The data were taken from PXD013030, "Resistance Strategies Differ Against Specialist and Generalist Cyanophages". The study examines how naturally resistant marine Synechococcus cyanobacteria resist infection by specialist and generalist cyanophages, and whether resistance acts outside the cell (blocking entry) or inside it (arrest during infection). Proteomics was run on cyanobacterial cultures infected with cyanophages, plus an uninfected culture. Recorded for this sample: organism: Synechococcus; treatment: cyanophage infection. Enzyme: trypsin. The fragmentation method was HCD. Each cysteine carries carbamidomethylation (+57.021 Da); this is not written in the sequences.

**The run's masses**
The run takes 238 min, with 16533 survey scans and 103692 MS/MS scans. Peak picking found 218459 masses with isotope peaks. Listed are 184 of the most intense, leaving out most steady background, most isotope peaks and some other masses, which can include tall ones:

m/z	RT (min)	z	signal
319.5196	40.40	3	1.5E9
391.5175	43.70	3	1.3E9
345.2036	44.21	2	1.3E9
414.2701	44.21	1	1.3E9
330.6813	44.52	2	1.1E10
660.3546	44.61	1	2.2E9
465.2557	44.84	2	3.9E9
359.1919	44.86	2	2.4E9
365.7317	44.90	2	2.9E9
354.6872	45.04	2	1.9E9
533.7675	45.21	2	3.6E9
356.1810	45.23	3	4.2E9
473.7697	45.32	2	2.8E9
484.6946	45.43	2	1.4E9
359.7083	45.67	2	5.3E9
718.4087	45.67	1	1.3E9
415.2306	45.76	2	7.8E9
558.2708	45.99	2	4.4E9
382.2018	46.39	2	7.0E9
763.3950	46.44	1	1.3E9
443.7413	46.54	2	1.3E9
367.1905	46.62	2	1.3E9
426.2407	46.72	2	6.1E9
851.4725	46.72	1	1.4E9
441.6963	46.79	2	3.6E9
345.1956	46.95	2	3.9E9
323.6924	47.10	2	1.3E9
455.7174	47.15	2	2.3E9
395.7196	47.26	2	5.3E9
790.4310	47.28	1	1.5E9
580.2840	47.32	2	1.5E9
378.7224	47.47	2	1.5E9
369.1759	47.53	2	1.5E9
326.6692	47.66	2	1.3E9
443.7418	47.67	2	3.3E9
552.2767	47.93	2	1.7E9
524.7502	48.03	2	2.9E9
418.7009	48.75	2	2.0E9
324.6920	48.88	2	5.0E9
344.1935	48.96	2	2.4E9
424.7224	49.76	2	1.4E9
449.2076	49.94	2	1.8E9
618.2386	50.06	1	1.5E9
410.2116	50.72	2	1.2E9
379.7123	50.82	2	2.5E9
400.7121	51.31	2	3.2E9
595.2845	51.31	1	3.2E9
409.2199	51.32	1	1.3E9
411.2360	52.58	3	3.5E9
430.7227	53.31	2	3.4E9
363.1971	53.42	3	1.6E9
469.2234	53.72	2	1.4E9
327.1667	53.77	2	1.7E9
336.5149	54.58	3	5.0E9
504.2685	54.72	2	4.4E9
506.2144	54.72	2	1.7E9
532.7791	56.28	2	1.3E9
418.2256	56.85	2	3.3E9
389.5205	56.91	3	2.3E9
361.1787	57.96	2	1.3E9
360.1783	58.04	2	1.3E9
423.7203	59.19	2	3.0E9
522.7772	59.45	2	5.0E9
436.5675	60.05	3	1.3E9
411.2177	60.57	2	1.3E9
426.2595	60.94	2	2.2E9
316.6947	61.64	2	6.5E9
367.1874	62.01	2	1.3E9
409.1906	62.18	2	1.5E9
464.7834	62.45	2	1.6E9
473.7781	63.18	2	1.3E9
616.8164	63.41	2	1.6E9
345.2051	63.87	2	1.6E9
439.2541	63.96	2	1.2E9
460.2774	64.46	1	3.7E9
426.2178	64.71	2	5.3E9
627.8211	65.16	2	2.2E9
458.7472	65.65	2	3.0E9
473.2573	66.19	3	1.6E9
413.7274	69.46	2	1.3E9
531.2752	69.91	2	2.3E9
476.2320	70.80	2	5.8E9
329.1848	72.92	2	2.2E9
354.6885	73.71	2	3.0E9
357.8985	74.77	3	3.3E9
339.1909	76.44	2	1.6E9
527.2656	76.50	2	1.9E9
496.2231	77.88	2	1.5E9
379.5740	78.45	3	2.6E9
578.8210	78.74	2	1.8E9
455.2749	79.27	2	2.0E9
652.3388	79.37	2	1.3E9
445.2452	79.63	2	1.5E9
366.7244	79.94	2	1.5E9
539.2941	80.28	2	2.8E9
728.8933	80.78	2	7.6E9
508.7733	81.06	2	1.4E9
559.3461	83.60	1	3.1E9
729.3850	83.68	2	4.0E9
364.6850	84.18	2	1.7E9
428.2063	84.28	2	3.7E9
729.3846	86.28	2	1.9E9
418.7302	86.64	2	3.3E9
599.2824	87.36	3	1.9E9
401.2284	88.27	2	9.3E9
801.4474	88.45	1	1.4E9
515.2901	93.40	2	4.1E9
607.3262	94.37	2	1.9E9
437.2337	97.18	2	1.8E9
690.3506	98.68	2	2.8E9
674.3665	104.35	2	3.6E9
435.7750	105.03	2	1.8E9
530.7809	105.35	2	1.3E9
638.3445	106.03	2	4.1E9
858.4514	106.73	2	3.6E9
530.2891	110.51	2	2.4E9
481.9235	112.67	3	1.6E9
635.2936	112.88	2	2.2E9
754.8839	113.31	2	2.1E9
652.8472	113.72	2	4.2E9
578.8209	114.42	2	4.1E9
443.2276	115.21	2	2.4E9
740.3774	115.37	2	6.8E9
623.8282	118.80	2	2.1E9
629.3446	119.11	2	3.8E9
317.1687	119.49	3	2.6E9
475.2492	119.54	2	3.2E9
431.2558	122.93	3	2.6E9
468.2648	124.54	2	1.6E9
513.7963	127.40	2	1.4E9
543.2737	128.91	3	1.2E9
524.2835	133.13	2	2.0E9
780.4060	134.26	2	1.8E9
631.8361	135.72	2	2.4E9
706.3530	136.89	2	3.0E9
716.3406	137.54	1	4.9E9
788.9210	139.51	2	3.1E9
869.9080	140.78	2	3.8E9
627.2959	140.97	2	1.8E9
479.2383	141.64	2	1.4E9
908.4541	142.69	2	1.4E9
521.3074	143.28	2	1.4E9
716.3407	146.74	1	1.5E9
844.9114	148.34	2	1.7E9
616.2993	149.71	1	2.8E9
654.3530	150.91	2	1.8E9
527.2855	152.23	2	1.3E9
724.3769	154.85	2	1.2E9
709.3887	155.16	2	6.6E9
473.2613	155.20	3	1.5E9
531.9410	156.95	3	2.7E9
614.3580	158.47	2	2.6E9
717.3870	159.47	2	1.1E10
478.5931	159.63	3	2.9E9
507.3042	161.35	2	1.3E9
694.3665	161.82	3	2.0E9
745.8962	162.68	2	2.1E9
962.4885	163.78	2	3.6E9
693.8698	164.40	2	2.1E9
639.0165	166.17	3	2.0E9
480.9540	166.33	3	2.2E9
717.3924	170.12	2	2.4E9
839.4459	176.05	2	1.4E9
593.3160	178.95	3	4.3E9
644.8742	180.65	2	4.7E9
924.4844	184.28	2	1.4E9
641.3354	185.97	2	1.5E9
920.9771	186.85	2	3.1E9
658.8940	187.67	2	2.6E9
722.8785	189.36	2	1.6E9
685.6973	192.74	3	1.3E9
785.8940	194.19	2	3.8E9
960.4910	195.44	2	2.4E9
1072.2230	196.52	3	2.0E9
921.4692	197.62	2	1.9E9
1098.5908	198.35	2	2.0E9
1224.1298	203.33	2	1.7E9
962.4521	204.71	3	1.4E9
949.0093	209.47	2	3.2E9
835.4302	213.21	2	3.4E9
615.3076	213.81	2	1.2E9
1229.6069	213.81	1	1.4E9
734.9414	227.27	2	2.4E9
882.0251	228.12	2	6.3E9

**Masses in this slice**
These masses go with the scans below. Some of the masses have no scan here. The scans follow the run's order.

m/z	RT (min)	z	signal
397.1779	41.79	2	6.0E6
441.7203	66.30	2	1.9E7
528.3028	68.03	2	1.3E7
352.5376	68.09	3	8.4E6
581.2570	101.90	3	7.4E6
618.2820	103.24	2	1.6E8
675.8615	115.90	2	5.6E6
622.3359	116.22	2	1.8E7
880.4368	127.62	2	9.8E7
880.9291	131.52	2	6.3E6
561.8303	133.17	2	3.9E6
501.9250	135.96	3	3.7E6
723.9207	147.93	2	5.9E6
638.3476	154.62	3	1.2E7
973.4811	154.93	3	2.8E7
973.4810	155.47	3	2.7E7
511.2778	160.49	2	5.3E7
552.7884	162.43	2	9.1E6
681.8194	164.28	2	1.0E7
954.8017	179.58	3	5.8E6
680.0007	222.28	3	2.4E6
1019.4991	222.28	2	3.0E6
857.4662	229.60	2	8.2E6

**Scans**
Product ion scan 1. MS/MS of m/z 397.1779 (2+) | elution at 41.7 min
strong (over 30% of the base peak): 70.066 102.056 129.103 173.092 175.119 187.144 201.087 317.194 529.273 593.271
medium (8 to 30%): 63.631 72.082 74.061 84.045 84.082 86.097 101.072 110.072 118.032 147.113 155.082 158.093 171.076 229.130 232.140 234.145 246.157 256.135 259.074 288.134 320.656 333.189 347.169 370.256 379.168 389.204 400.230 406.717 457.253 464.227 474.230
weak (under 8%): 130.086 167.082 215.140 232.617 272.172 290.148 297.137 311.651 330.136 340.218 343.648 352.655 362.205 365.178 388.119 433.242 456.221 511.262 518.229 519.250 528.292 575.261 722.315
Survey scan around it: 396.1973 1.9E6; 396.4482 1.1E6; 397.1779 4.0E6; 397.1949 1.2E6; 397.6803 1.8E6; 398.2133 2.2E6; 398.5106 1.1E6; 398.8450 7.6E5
Sequence: AEEM(ox)AAR
Certainty: high, 90%
Ion assignments:
84.045	imm(E-H2O)
102.056	imm(E)
158.093	y1-NH3
173.092	a2
175.119	y1
201.087	b2
229.130	y2-NH3
232.617	y4(2+)
246.157	y2
288.134	y5-H2O(2+)
297.137	y5(2+)
317.194	y3
352.655	y6-H2O(2+)
365.178	precursor-CH4SO(2+)
400.230	y4-CH4SO
464.227	y4
529.273	y5-CH4SO
575.261	y5-H2O
593.271	y5
722.315	y6

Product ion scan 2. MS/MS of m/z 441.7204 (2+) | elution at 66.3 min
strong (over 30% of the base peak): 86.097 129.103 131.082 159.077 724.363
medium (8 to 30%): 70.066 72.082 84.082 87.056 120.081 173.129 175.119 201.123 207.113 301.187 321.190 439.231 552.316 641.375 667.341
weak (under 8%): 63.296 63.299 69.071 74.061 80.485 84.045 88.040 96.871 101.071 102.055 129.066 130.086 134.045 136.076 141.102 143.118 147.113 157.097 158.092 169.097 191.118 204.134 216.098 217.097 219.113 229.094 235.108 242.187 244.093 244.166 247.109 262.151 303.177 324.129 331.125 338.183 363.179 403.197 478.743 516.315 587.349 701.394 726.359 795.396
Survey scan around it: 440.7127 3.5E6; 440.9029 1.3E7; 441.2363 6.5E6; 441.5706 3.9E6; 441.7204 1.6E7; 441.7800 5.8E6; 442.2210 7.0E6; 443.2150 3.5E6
Sequence: SAGDLTYR
Certainty: very high, 99%
Ion assignments:
74.061	imm(T)
86.097	imm(L/I)
88.040	imm(D)
101.071	int AG-CO
129.066	int AG
131.082	a2
136.076	imm(Y)
158.092	y1-NH3
159.077	b2
175.119	y1
216.098	b3
244.093	int AGD
331.125	b4
338.183	y2
439.231	y3
552.316	y4
667.341	y5
724.363	y6
795.396	y7

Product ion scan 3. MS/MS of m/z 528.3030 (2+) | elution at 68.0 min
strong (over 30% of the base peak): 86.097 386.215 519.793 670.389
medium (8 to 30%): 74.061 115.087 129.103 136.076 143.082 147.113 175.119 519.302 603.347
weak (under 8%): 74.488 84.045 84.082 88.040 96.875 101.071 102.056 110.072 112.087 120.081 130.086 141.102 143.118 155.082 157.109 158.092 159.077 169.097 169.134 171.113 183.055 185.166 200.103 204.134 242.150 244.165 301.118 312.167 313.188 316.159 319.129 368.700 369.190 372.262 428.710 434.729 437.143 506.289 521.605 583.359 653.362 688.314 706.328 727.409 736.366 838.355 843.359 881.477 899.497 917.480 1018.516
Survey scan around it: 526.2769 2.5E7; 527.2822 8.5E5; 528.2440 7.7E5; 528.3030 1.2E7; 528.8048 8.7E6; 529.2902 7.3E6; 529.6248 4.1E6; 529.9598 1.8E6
Sequence: RTLLADGPGR
Certainty: high, 90%
Ion assignments:
74.061	imm(T)
86.097	imm(L/I)
88.040	imm(D)
112.087	imm(R-NH3)
155.082	int GP
157.109	y1-H2O
158.092	y1-NH3
175.119	y1
312.167	y3-NH3
369.190	y4-NH3
386.215	y4
519.302	precursor-H2O(2+)
519.793	precursor-NH3(2+)
653.362	b6-NH3
670.389	b6
727.409	b7
881.477	b9
899.497	y9

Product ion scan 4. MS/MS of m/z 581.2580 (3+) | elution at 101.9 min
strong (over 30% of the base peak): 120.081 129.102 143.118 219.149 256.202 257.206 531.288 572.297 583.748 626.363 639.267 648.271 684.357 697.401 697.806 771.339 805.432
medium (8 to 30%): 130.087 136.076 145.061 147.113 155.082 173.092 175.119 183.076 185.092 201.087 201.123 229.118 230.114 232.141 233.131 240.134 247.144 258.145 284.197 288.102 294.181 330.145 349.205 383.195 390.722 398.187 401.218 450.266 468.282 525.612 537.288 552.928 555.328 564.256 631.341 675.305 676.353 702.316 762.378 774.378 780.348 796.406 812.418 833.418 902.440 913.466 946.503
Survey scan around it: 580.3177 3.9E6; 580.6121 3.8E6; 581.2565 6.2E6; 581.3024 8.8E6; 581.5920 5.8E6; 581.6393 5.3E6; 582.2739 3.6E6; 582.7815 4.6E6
Sequence: EAFVEMCDDRDVQK
Certainty: high, 90%
Ion assignments:
120.081	imm(F)
129.102	y1-H2O
130.087	y1-NH3
147.113	y1
173.092	a2
183.076	b2-H2O
201.087	b2
258.145	y2-NH3
330.145	b3-H2O
583.748	y9(2+)
639.267	y10-H2O(2+)
648.271	y10(2+)
697.806	y11(2+)
771.339	y12(2+)

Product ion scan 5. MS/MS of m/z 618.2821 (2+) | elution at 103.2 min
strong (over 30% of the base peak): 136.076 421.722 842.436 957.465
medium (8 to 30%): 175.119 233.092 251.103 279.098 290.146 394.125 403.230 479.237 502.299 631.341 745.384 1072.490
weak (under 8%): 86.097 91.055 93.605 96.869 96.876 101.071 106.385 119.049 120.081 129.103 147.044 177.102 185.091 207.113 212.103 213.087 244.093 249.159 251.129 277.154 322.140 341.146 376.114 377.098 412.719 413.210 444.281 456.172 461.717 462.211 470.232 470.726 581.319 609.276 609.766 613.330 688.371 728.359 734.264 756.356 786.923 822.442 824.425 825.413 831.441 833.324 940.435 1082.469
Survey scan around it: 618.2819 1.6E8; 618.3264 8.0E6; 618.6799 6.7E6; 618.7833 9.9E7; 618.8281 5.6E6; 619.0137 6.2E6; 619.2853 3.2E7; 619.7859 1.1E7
Sequence: YDDPNEVLDR
Certainty: very high, 99%
Ion assignments:
86.097	imm(L/I)
136.076	imm(Y)
175.119	y1
185.091	int DP-CO
212.103	int PN
213.087	int DP
244.093	int NE
251.103	a2
279.098	b2
290.146	y2
341.146	int PNE
376.114	b3-H2O
394.125	b3
403.230	y3
412.719	y7-H2O(2+)
413.210	y7-NH3(2+)
421.722	y7(2+)
456.172	int DPNE
470.232	y8-H2O(2+)
470.726	y8-NH3(2+)
479.237	y8(2+)
502.299	y4
609.276	precursor-H2O(2+)
609.766	precursor-NH3(2+)
613.330	y5-H2O
631.341	y5
728.359	y6-NH3
734.264	b6
745.384	y6
824.425	y7-H2O
825.413	y7-NH3
833.324	b7
842.436	y7
940.435	y8-NH3
957.465	y8
1072.490	y9

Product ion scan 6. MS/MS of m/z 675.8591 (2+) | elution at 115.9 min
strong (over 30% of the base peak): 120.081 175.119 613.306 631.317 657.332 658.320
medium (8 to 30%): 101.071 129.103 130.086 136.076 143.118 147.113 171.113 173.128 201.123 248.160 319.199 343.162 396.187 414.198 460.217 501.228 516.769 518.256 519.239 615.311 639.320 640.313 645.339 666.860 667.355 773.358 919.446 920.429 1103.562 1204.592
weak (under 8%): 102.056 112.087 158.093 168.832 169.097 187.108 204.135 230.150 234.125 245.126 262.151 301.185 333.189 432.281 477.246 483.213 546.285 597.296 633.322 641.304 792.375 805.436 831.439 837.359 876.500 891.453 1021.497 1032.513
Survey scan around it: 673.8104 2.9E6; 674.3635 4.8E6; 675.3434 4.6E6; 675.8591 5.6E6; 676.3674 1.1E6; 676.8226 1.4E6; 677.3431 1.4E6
Sequence: NFQRPFELATK
Certainty: high, 90%
Ion assignments:
101.071	imm(Q)
102.056	imm(E)
112.087	imm(R-NH3)
120.081	imm(F)
129.103	y1-H2O
130.086	y1-NH3
147.113	y1
230.150	y2-H2O
234.125	a2
248.160	y2
301.185	y3-H2O
319.199	y3
432.281	y4
460.217	b7(2+)
516.769	b8(2+)
546.285	b4
666.860	precursor-H2O(2+)
667.355	precursor-NH3(2+)
773.358	b6-NH3
805.436	y7
919.446	b7
1032.513	b8
1103.562	b9
1204.592	b10

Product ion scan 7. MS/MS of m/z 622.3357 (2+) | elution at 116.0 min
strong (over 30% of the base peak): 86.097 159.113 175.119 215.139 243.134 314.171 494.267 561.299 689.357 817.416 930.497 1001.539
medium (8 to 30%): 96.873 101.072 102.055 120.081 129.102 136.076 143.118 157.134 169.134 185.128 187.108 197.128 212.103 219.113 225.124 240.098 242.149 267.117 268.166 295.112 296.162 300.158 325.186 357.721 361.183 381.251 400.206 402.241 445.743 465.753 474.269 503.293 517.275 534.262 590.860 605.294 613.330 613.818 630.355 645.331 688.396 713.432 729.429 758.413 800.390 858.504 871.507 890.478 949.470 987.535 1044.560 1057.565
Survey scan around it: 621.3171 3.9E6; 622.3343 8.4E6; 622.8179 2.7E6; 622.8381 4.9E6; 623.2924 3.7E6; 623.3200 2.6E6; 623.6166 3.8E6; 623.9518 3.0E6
Sequence: ELAIQQSIGER
Certainty: very high, 99%
Ion assignments:
86.097	imm(L/I)
101.072	imm(Q)
102.055	a1
157.134	int LA-CO
175.119	y1
185.128	int LA
215.139	a2
225.124	b2-H2O
242.149	int IQ
243.134	b2
296.162	b3-H2O
300.158	int IGE
314.171	b3
361.183	y3
400.206	y7-H2O(2+)
465.753	y8(2+)
474.269	y4
561.299	y5
613.330	precursor-H2O(2+)
613.818	precursor-NH3(2+)
689.357	y6
800.390	y7-NH3
817.416	y7
930.497	y8
1001.539	y9

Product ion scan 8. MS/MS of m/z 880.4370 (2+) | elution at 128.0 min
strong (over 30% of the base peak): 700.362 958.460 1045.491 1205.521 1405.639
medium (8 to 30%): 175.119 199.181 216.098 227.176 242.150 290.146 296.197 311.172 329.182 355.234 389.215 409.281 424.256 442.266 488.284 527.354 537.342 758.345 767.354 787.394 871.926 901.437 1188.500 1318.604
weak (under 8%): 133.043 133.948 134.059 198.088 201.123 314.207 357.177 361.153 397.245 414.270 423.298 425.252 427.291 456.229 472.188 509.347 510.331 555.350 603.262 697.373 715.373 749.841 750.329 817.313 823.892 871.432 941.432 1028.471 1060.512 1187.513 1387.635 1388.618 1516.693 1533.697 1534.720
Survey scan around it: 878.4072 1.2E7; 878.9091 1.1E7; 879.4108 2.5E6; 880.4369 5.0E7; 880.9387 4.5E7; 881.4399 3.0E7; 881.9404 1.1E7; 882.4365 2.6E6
Sequence: LLQSLCSGNSPDVVDR
Certainty: very high, 99%
Ion assignments:
133.043	imm(C(cam))
175.119	y1
198.088	int QS-H2O
199.181	a2
201.123	int SL
216.098	int QS
227.176	b2
242.150	int LQ
290.146	y2
311.172	int LQS-H2O
329.182	int LQS
355.234	b3
361.153	int SLC
389.215	y3
414.270	a4
424.256	b4-H2O
442.266	b4
488.284	y4
527.354	a5
537.342	b5-H2O
555.350	b5
603.262	y11(2+)
697.373	b6-H2O
700.362	y6
758.345	y14-H2O(2+)
767.354	y14(2+)
787.394	y7
823.892	y15(2+)
871.432	precursor-H2O(2+)
871.926	precursor-NH3(2+)
901.437	y8
941.432	y9-NH3
958.460	y9
1028.471	y10-NH3
1045.491	y10
1060.512	b10
1187.513	y11-H2O
1188.500	y11-NH3
1205.521	y11
1318.604	y12
1387.635	y13-H2O
1388.618	y13-NH3
1405.639	y13
1533.697	y14

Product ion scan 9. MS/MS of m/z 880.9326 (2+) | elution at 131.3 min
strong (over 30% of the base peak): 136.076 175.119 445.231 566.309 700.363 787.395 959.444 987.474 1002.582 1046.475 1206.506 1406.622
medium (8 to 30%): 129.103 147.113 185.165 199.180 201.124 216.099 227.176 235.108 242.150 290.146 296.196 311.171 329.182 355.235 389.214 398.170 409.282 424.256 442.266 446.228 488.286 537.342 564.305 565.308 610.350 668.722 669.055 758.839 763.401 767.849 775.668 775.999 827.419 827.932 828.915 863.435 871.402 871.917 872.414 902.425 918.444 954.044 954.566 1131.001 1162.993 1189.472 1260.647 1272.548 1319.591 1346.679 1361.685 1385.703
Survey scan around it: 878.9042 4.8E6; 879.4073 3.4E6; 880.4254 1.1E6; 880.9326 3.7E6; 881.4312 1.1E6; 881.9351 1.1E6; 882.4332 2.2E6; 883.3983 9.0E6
Compared with scan 8, the neutral mass is about 0.99 Da heavier. The peaks in common include scan 8's b3, b4, y1, y2, y3, y4, y6 and y7. Shifted by that mass: that scan's y8 to 902.425, y9 to 959.444, y10 to 1046.475, y11 to 1206.506, y12 to 1319.591.
Sequence: LLQSLCSGN(deam)SPDVVDR
Certainty: very high, 99%
Ion assignments:
175.119	y1
199.180	a2
201.124	int SL
216.099	int QS
227.176	b2
242.150	int LQ
290.146	y2
311.171	int LQS-H2O
329.182	int LQS
355.235	b3
389.214	y3
424.256	b4-H2O
442.266	b4
488.286	y4
537.342	b5-H2O
700.363	y6
758.839	y14-H2O(2+)
767.849	y14(2+)
787.395	y7
871.917	precursor-H2O(2+)
872.414	precursor-NH3(2+)
902.425	y8
959.444	y9
1046.475	y10
1189.472	y11-NH3
1206.506	y11
1319.591	y12
1406.622	y13

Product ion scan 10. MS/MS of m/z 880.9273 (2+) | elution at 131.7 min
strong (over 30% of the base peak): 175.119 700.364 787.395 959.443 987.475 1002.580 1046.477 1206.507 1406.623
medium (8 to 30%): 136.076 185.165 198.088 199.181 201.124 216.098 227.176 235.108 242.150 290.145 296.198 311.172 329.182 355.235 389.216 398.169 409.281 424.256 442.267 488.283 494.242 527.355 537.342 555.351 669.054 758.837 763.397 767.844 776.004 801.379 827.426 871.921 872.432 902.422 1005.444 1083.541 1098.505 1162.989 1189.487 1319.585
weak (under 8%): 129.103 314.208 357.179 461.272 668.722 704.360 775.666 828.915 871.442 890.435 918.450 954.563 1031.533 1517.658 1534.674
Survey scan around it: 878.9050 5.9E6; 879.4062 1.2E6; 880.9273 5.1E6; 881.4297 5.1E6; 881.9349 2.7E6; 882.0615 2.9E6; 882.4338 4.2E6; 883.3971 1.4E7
Same precursor as scan 9 and at about the same time. The peaks in common include scan 9's y7, y8, y9, y10, y11, y12, y13 and y14(2+).
Sequence: LLQSLCSGN(deam)SPDVVDR
Certainty: very high, 99%
Ion assignments:
175.119	y1
198.088	int QS-H2O
199.181	a2
201.124	int SL
216.098	int QS
227.176	b2
242.150	int LQ
290.145	y2
311.172	int LQS-H2O
329.182	int LQS
355.235	b3
389.216	y3
424.256	b4-H2O
442.267	b4
488.283	y4
527.355	a5
537.342	b5-H2O
555.351	b5
700.364	y6
758.837	y14-H2O(2+)
767.844	y14(2+)
787.395	y7
871.921	precursor-H2O(2+)
902.422	y8
959.443	y9
1046.477	y10
1189.487	y11-NH3
1206.507	y11
1319.585	y12
1406.623	y13
1517.658	y14-NH3
1534.674	y14

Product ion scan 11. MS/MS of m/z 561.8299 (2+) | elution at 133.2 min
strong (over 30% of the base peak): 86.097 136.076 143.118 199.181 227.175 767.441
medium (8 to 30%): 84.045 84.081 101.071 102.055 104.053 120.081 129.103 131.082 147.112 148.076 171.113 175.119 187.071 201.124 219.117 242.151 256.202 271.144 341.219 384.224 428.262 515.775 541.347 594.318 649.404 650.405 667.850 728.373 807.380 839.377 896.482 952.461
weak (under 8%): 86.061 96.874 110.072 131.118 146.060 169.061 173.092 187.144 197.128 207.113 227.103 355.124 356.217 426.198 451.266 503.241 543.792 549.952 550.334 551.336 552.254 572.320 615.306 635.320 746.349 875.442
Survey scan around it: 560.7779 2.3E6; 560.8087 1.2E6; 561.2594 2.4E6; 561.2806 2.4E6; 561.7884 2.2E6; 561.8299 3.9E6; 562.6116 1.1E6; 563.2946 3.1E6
Sequence: LLEPEIGPVR
Certainty: very high, 99%
Ion assignments:
84.045	imm(E-H2O)
86.097	imm(L/I)
102.055	imm(E)
175.119	y1
199.181	a2
227.175	b2
356.217	b3
384.224	y7(2+)
428.262	y4
541.347	y5
767.441	y7
896.482	y8

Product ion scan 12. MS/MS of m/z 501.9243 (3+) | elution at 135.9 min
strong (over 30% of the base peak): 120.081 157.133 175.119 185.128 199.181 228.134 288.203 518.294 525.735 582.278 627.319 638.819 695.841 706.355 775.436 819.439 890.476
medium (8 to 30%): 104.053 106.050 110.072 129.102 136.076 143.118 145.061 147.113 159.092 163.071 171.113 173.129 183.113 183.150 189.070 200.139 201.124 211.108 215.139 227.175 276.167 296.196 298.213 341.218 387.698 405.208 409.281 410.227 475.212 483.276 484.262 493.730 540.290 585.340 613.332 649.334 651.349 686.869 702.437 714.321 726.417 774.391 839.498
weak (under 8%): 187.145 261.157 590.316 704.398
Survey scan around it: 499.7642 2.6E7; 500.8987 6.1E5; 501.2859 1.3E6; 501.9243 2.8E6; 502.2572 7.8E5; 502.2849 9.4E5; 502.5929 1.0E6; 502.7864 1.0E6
Sequence: LNLLTGMEADRDR
Certainty: very high, 99%
Ion assignments:
104.053	imm(M)
175.119	y1
200.139	a2
211.108	b2-NH3
228.134	b2
341.218	b3
475.212	y8(2+)
525.735	y9(2+)
582.278	y10(2+)
638.819	y11(2+)
695.841	y12(2+)

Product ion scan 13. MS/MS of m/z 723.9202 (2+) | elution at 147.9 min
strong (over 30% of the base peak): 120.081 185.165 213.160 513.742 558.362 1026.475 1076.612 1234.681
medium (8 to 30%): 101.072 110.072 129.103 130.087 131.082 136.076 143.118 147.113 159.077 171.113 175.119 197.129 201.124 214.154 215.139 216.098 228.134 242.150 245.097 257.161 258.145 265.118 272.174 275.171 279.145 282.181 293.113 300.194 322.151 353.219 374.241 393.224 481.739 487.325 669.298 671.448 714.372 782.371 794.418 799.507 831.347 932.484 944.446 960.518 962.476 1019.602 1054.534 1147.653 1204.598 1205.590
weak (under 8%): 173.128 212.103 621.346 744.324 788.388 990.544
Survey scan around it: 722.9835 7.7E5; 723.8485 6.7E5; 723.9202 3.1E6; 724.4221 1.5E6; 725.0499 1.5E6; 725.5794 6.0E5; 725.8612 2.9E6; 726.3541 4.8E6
Sequence: VLSAGGYQIALVQK
Certainty: very high, 99%
Ion assignments:
101.072	imm(Q)
129.103	y1-H2O
130.087	y1-NH3
131.082	int SA-CO
136.076	imm(Y)
147.113	y1
159.077	int SA
173.128	int LS-CO
185.165	a2
201.124	int LS
213.160	b2
214.154	int QI-CO
216.098	int SAG
228.134	int VQ
242.150	int QI
257.161	y2-H2O
258.145	y2-NH3
275.171	y2
282.181	b3-H2O
300.194	b3
353.219	b4-H2O
374.241	y3
487.325	y4
558.362	y5
671.448	y6
799.507	y7
960.518	b10
1076.612	y10
1147.653	y11
1234.681	y12

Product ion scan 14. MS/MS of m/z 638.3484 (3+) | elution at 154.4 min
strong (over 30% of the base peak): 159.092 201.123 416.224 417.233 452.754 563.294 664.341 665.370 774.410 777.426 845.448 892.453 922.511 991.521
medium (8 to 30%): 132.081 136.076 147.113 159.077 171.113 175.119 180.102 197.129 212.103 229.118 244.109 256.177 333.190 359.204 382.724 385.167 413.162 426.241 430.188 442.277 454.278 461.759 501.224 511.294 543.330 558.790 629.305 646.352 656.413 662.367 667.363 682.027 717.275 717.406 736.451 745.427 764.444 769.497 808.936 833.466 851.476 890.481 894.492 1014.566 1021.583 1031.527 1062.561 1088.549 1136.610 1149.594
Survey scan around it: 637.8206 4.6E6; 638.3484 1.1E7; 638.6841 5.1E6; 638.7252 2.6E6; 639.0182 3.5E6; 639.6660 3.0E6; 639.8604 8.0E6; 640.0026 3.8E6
Sequence: RVPTPNVSAVDLTFGPSR
Certainty: very high, 99%
Ion assignments:
159.077	int SA
171.113	int AV
175.119	y1
197.129	int VP
201.123	int DL-CO
212.103	int PN
229.118	int DL
256.177	b2
333.190	b6(2+)
359.204	y3
382.724	b7(2+)
416.224	y4
417.233	b8-H2O(2+)
426.241	b8(2+)
452.754	b9-H2O(2+)
454.278	b4
461.759	b9(2+)
511.294	b10(2+)
563.294	y5
664.341	y6
665.370	b6
667.363	b13-NH3(2+)
736.451	a7
764.444	b7
777.426	y7
833.466	b8-H2O
851.476	b8
892.453	y8
922.511	b9
991.521	y9
1021.583	b10
1062.561	y10
1136.610	b11
1149.594	y11

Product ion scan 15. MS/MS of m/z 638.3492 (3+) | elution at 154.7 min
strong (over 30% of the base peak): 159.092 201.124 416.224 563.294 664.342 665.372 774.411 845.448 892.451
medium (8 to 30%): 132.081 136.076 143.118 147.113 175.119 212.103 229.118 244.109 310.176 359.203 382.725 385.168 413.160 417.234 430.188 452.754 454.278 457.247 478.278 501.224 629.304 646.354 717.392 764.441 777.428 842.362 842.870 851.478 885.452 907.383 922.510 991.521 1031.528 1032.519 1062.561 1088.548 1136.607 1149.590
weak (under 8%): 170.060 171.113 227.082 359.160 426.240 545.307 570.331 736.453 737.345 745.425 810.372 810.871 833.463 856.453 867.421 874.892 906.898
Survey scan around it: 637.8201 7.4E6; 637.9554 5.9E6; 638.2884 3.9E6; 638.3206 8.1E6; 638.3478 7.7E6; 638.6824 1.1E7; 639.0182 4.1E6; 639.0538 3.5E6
The same precursor as scan 14 and at about the same time. Recurring here: that scan's y4, y5, y6, y7, y8, y9, y10 and y11.
Sequence: RVPTPNVSAVDLTFGPSR
Certainty: very high, 99%
Ion assignments:
175.119	y1
359.203	y3
382.725	b7(2+)
416.224	y4
417.234	b8-H2O(2+)
426.240	b8(2+)
452.754	b9-H2O(2+)
454.278	b4
563.294	y5
664.342	y6
665.372	b6
764.441	b7
777.428	y7
833.463	b8-H2O
851.478	b8
892.451	y8
922.510	b9
991.521	y9
1062.561	y10
1136.607	b11
1149.590	y11

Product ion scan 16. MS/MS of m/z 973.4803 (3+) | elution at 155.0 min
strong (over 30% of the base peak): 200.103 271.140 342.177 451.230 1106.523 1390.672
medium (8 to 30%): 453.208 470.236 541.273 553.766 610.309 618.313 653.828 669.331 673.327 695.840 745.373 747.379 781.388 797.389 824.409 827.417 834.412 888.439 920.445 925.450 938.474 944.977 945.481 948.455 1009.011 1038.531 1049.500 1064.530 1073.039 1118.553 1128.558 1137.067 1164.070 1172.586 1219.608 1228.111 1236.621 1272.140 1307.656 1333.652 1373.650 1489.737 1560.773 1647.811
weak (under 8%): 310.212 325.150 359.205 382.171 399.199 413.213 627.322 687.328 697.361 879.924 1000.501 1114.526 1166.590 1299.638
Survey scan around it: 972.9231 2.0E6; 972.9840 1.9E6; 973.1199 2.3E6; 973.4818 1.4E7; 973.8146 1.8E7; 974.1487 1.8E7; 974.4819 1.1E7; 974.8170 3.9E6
Sequence: no peptide assigned

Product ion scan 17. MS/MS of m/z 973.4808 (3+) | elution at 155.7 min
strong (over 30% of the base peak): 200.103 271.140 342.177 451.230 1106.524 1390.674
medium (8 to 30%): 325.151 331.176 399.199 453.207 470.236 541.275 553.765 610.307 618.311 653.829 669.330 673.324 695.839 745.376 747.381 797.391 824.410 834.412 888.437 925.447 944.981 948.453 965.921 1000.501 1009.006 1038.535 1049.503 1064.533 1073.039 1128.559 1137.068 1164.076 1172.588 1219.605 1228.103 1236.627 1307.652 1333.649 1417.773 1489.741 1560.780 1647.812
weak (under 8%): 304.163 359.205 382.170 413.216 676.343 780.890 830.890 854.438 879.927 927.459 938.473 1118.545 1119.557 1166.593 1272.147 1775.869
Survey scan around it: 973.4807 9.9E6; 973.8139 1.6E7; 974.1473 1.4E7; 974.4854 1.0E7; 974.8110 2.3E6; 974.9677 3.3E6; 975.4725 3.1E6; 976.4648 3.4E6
Sequence: unidentified

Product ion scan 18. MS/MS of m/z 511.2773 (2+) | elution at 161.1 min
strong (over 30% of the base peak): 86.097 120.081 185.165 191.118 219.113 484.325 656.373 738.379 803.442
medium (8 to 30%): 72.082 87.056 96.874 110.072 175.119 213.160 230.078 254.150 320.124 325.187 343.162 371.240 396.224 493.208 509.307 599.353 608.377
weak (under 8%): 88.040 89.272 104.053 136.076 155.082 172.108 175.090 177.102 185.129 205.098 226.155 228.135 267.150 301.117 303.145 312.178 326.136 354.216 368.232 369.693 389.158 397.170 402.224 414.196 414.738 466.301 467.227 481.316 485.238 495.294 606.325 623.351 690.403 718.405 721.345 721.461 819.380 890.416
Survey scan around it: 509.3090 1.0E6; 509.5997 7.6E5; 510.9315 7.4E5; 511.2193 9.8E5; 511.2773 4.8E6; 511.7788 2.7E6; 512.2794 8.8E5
Sequence: AFFGDLPVR
Certainty: very high, 99%
Ion assignments:
72.082	imm(V)
86.097	imm(L/I)
88.040	imm(D)
120.081	imm(F)
175.119	y1
177.102	int FG-CO
191.118	a2
205.098	int FG
219.113	b2
320.124	int FGD
354.216	y3-NH3
371.240	y3
402.224	y7(2+)
484.325	y4
599.353	y5
656.373	y6
803.442	y7

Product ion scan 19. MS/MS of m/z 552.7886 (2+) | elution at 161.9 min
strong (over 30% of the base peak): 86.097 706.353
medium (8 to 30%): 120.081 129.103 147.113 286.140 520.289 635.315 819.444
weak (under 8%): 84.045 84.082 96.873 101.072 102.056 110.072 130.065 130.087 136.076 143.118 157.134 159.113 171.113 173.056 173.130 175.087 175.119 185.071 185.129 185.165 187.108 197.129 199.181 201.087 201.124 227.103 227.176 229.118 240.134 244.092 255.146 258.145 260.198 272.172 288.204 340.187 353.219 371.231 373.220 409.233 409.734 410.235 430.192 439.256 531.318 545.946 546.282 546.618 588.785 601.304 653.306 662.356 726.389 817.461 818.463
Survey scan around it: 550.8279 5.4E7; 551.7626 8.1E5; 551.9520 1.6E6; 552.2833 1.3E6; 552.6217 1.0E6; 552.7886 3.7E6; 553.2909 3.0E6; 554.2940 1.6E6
Sequence: GDLIADFTPR
Certainty: very high, 99%
Ion assignments:
86.097	imm(L/I)
120.081	imm(F)
157.134	int IA-CO
173.056	b2
175.119	y1
185.129	int IA
199.181	int LI-CO
201.124	int DL-CO
227.176	int LI
229.118	int DL
255.146	y2-NH3
258.145	a3
272.172	y2
286.140	b3
373.220	y3
520.289	y4
635.315	y5
706.353	y6
819.444	y7

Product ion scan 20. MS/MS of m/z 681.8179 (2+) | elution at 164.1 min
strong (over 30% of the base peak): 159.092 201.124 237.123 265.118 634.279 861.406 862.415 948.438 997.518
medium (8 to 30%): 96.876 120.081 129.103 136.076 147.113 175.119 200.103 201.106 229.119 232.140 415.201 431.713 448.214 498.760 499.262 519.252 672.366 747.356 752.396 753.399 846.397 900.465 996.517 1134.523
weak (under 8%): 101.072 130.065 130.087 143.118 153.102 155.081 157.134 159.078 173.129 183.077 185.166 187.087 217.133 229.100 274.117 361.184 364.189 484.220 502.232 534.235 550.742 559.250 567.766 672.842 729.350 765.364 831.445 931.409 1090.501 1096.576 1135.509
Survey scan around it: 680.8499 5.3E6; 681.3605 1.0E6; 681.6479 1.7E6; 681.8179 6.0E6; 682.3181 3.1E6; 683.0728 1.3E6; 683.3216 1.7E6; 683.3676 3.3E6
Sequence: DLWSNLDASEGR
Certainty: very high, 99%
Ion assignments:
159.078	int AS
159.092	imm(W)
175.119	y1
201.124	a2
229.119	b2
232.140	y2
274.117	int WS
361.184	y3
415.201	b3
448.214	y4
484.220	b4-H2O
502.232	b4
519.252	y5
559.250	y10-NH3(2+)
567.766	y10(2+)
634.279	y6
729.350	b6
747.356	y7
861.406	y8
862.415	y8 iso1
931.409	y9-NH3
948.438	y9
1134.523	y10

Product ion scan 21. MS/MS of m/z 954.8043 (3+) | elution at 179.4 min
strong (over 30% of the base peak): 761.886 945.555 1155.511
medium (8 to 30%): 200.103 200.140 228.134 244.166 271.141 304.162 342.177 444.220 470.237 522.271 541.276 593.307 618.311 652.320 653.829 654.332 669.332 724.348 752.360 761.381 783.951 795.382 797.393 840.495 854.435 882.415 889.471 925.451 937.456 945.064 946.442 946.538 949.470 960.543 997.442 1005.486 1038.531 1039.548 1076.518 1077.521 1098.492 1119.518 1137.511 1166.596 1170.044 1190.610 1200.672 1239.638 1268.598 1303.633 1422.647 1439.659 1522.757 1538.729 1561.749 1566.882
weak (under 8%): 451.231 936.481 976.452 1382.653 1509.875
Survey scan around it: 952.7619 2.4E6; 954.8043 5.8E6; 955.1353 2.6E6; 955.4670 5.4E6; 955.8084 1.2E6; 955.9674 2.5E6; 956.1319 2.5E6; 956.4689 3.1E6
Sequence: AQAAQAQQQLQSAVGNIGTN(deam)SAMAAFER
Certainty: very high, 99%
Ion assignments:
200.103	b2
200.140	int NI-CO
228.134	int NI
271.141	b3
304.162	y2
342.177	b4
451.231	y3
470.237	b5
522.271	y4
541.276	b6
593.307	y5
669.332	b7
724.348	y6
795.382	y7
797.393	b8
882.415	y8
925.451	b9
997.442	y9
1038.531	b10
1098.492	y10
1137.511	y11-H2O
1155.511	y11
1166.596	b11
1268.598	y12
1439.659	y14
1538.729	y15

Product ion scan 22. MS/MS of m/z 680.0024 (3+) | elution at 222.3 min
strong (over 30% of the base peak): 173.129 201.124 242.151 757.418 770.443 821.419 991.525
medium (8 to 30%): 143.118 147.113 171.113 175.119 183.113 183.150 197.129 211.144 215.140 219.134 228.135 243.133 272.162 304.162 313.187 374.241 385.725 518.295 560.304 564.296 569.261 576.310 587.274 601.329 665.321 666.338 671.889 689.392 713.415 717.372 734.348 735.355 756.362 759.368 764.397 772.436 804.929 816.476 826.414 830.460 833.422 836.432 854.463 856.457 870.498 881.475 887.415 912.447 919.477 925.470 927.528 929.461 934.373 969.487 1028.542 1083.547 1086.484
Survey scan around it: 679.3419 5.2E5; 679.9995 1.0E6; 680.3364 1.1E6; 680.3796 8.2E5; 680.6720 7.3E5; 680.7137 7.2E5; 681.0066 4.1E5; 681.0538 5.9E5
Sequence: TVADEAMTDLGIGVM(ox)TLER
Certainty: very high, 99%
Ion assignments:
173.129	a2
175.119	y1
183.113	b2-H2O
201.124	b2
228.135	int GIG
272.162	b3
304.162	y2
518.295	y4
569.261	b6-H2O
587.274	b6
601.329	y5-CH4SO
757.418	y7-CH4SO
764.397	y6
821.419	y7
826.414	y15(2+)
927.528	y9-CH4SO
991.525	y9
1086.484	b11-H2O

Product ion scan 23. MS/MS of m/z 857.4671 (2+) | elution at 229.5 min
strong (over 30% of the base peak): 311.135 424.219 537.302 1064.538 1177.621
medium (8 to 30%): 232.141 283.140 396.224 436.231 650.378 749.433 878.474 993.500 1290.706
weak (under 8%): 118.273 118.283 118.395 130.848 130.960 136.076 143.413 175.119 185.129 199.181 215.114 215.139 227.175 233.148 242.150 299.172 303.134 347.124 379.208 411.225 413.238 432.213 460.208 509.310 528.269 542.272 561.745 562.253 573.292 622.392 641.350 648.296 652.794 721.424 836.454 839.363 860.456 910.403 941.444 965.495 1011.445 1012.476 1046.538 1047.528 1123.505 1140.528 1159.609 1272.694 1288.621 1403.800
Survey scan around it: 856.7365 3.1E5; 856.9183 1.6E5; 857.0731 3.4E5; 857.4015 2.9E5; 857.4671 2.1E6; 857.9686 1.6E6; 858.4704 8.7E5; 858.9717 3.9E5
Sequence: (pyro)-QAGALLIADEVLTGFGR
Certainty: very high, 99%
Ion assignments:
175.119	y1
185.129	int AL
199.181	int LL-CO
215.114	y2-NH3
215.139	int LT
227.175	int LL
232.141	y2
242.150	int GAL
283.140	a4
311.135	b4
379.208	y3
396.224	a5
413.238	int LIAD
424.219	b5
436.231	y4
509.310	a6
537.302	b6
721.424	b8
749.433	y7
836.454	b9
860.456	y8-H2O
878.474	y8
965.495	b10
993.500	y9
1047.528	b11-NH3
1064.538	y10
1159.609	y11-H2O
1177.621	y11
1272.694	y12-H2O
1290.706	y12
1403.800	y13

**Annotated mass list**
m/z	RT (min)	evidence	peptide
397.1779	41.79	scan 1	AEEM(ox)AAR
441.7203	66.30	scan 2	SAGDLTYR
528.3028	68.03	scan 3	RTLLADGPGR
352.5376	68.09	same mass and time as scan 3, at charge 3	RTLLADGPGR
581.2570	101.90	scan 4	EAFVEMCDDRDVQK
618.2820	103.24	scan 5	YDDPNEVLDR
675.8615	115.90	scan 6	NFQRPFELATK
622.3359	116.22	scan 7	ELAIQQSIGER
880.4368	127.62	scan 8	LLQSLCSGNSPDVVDR
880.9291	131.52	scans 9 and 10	LLQSLCSGN(deam)SPDVVDR
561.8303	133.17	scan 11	LLEPEIGPVR
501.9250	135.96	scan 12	LNLLTGMEADRDR
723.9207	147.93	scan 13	VLSAGGYQIALVQK
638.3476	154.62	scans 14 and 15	RVPTPNVSAVDLTFGPSR
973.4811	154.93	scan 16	unlabelled
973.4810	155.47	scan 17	unlabelled
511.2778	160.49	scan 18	AFFGDLPVR
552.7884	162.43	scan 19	GDLIADFTPR
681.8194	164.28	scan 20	DLWSNLDASEGR
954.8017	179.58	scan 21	AQAAQAQQQLQSAVGNIGTN(deam)SAMAAFER
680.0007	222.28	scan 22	TVADEAMTDLGIGVM(ox)TLER
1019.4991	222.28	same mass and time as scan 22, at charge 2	TVADEAMTDLGIGVM(ox)TLER
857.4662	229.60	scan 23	(pyro)-QAGALLIADEVLTGFGR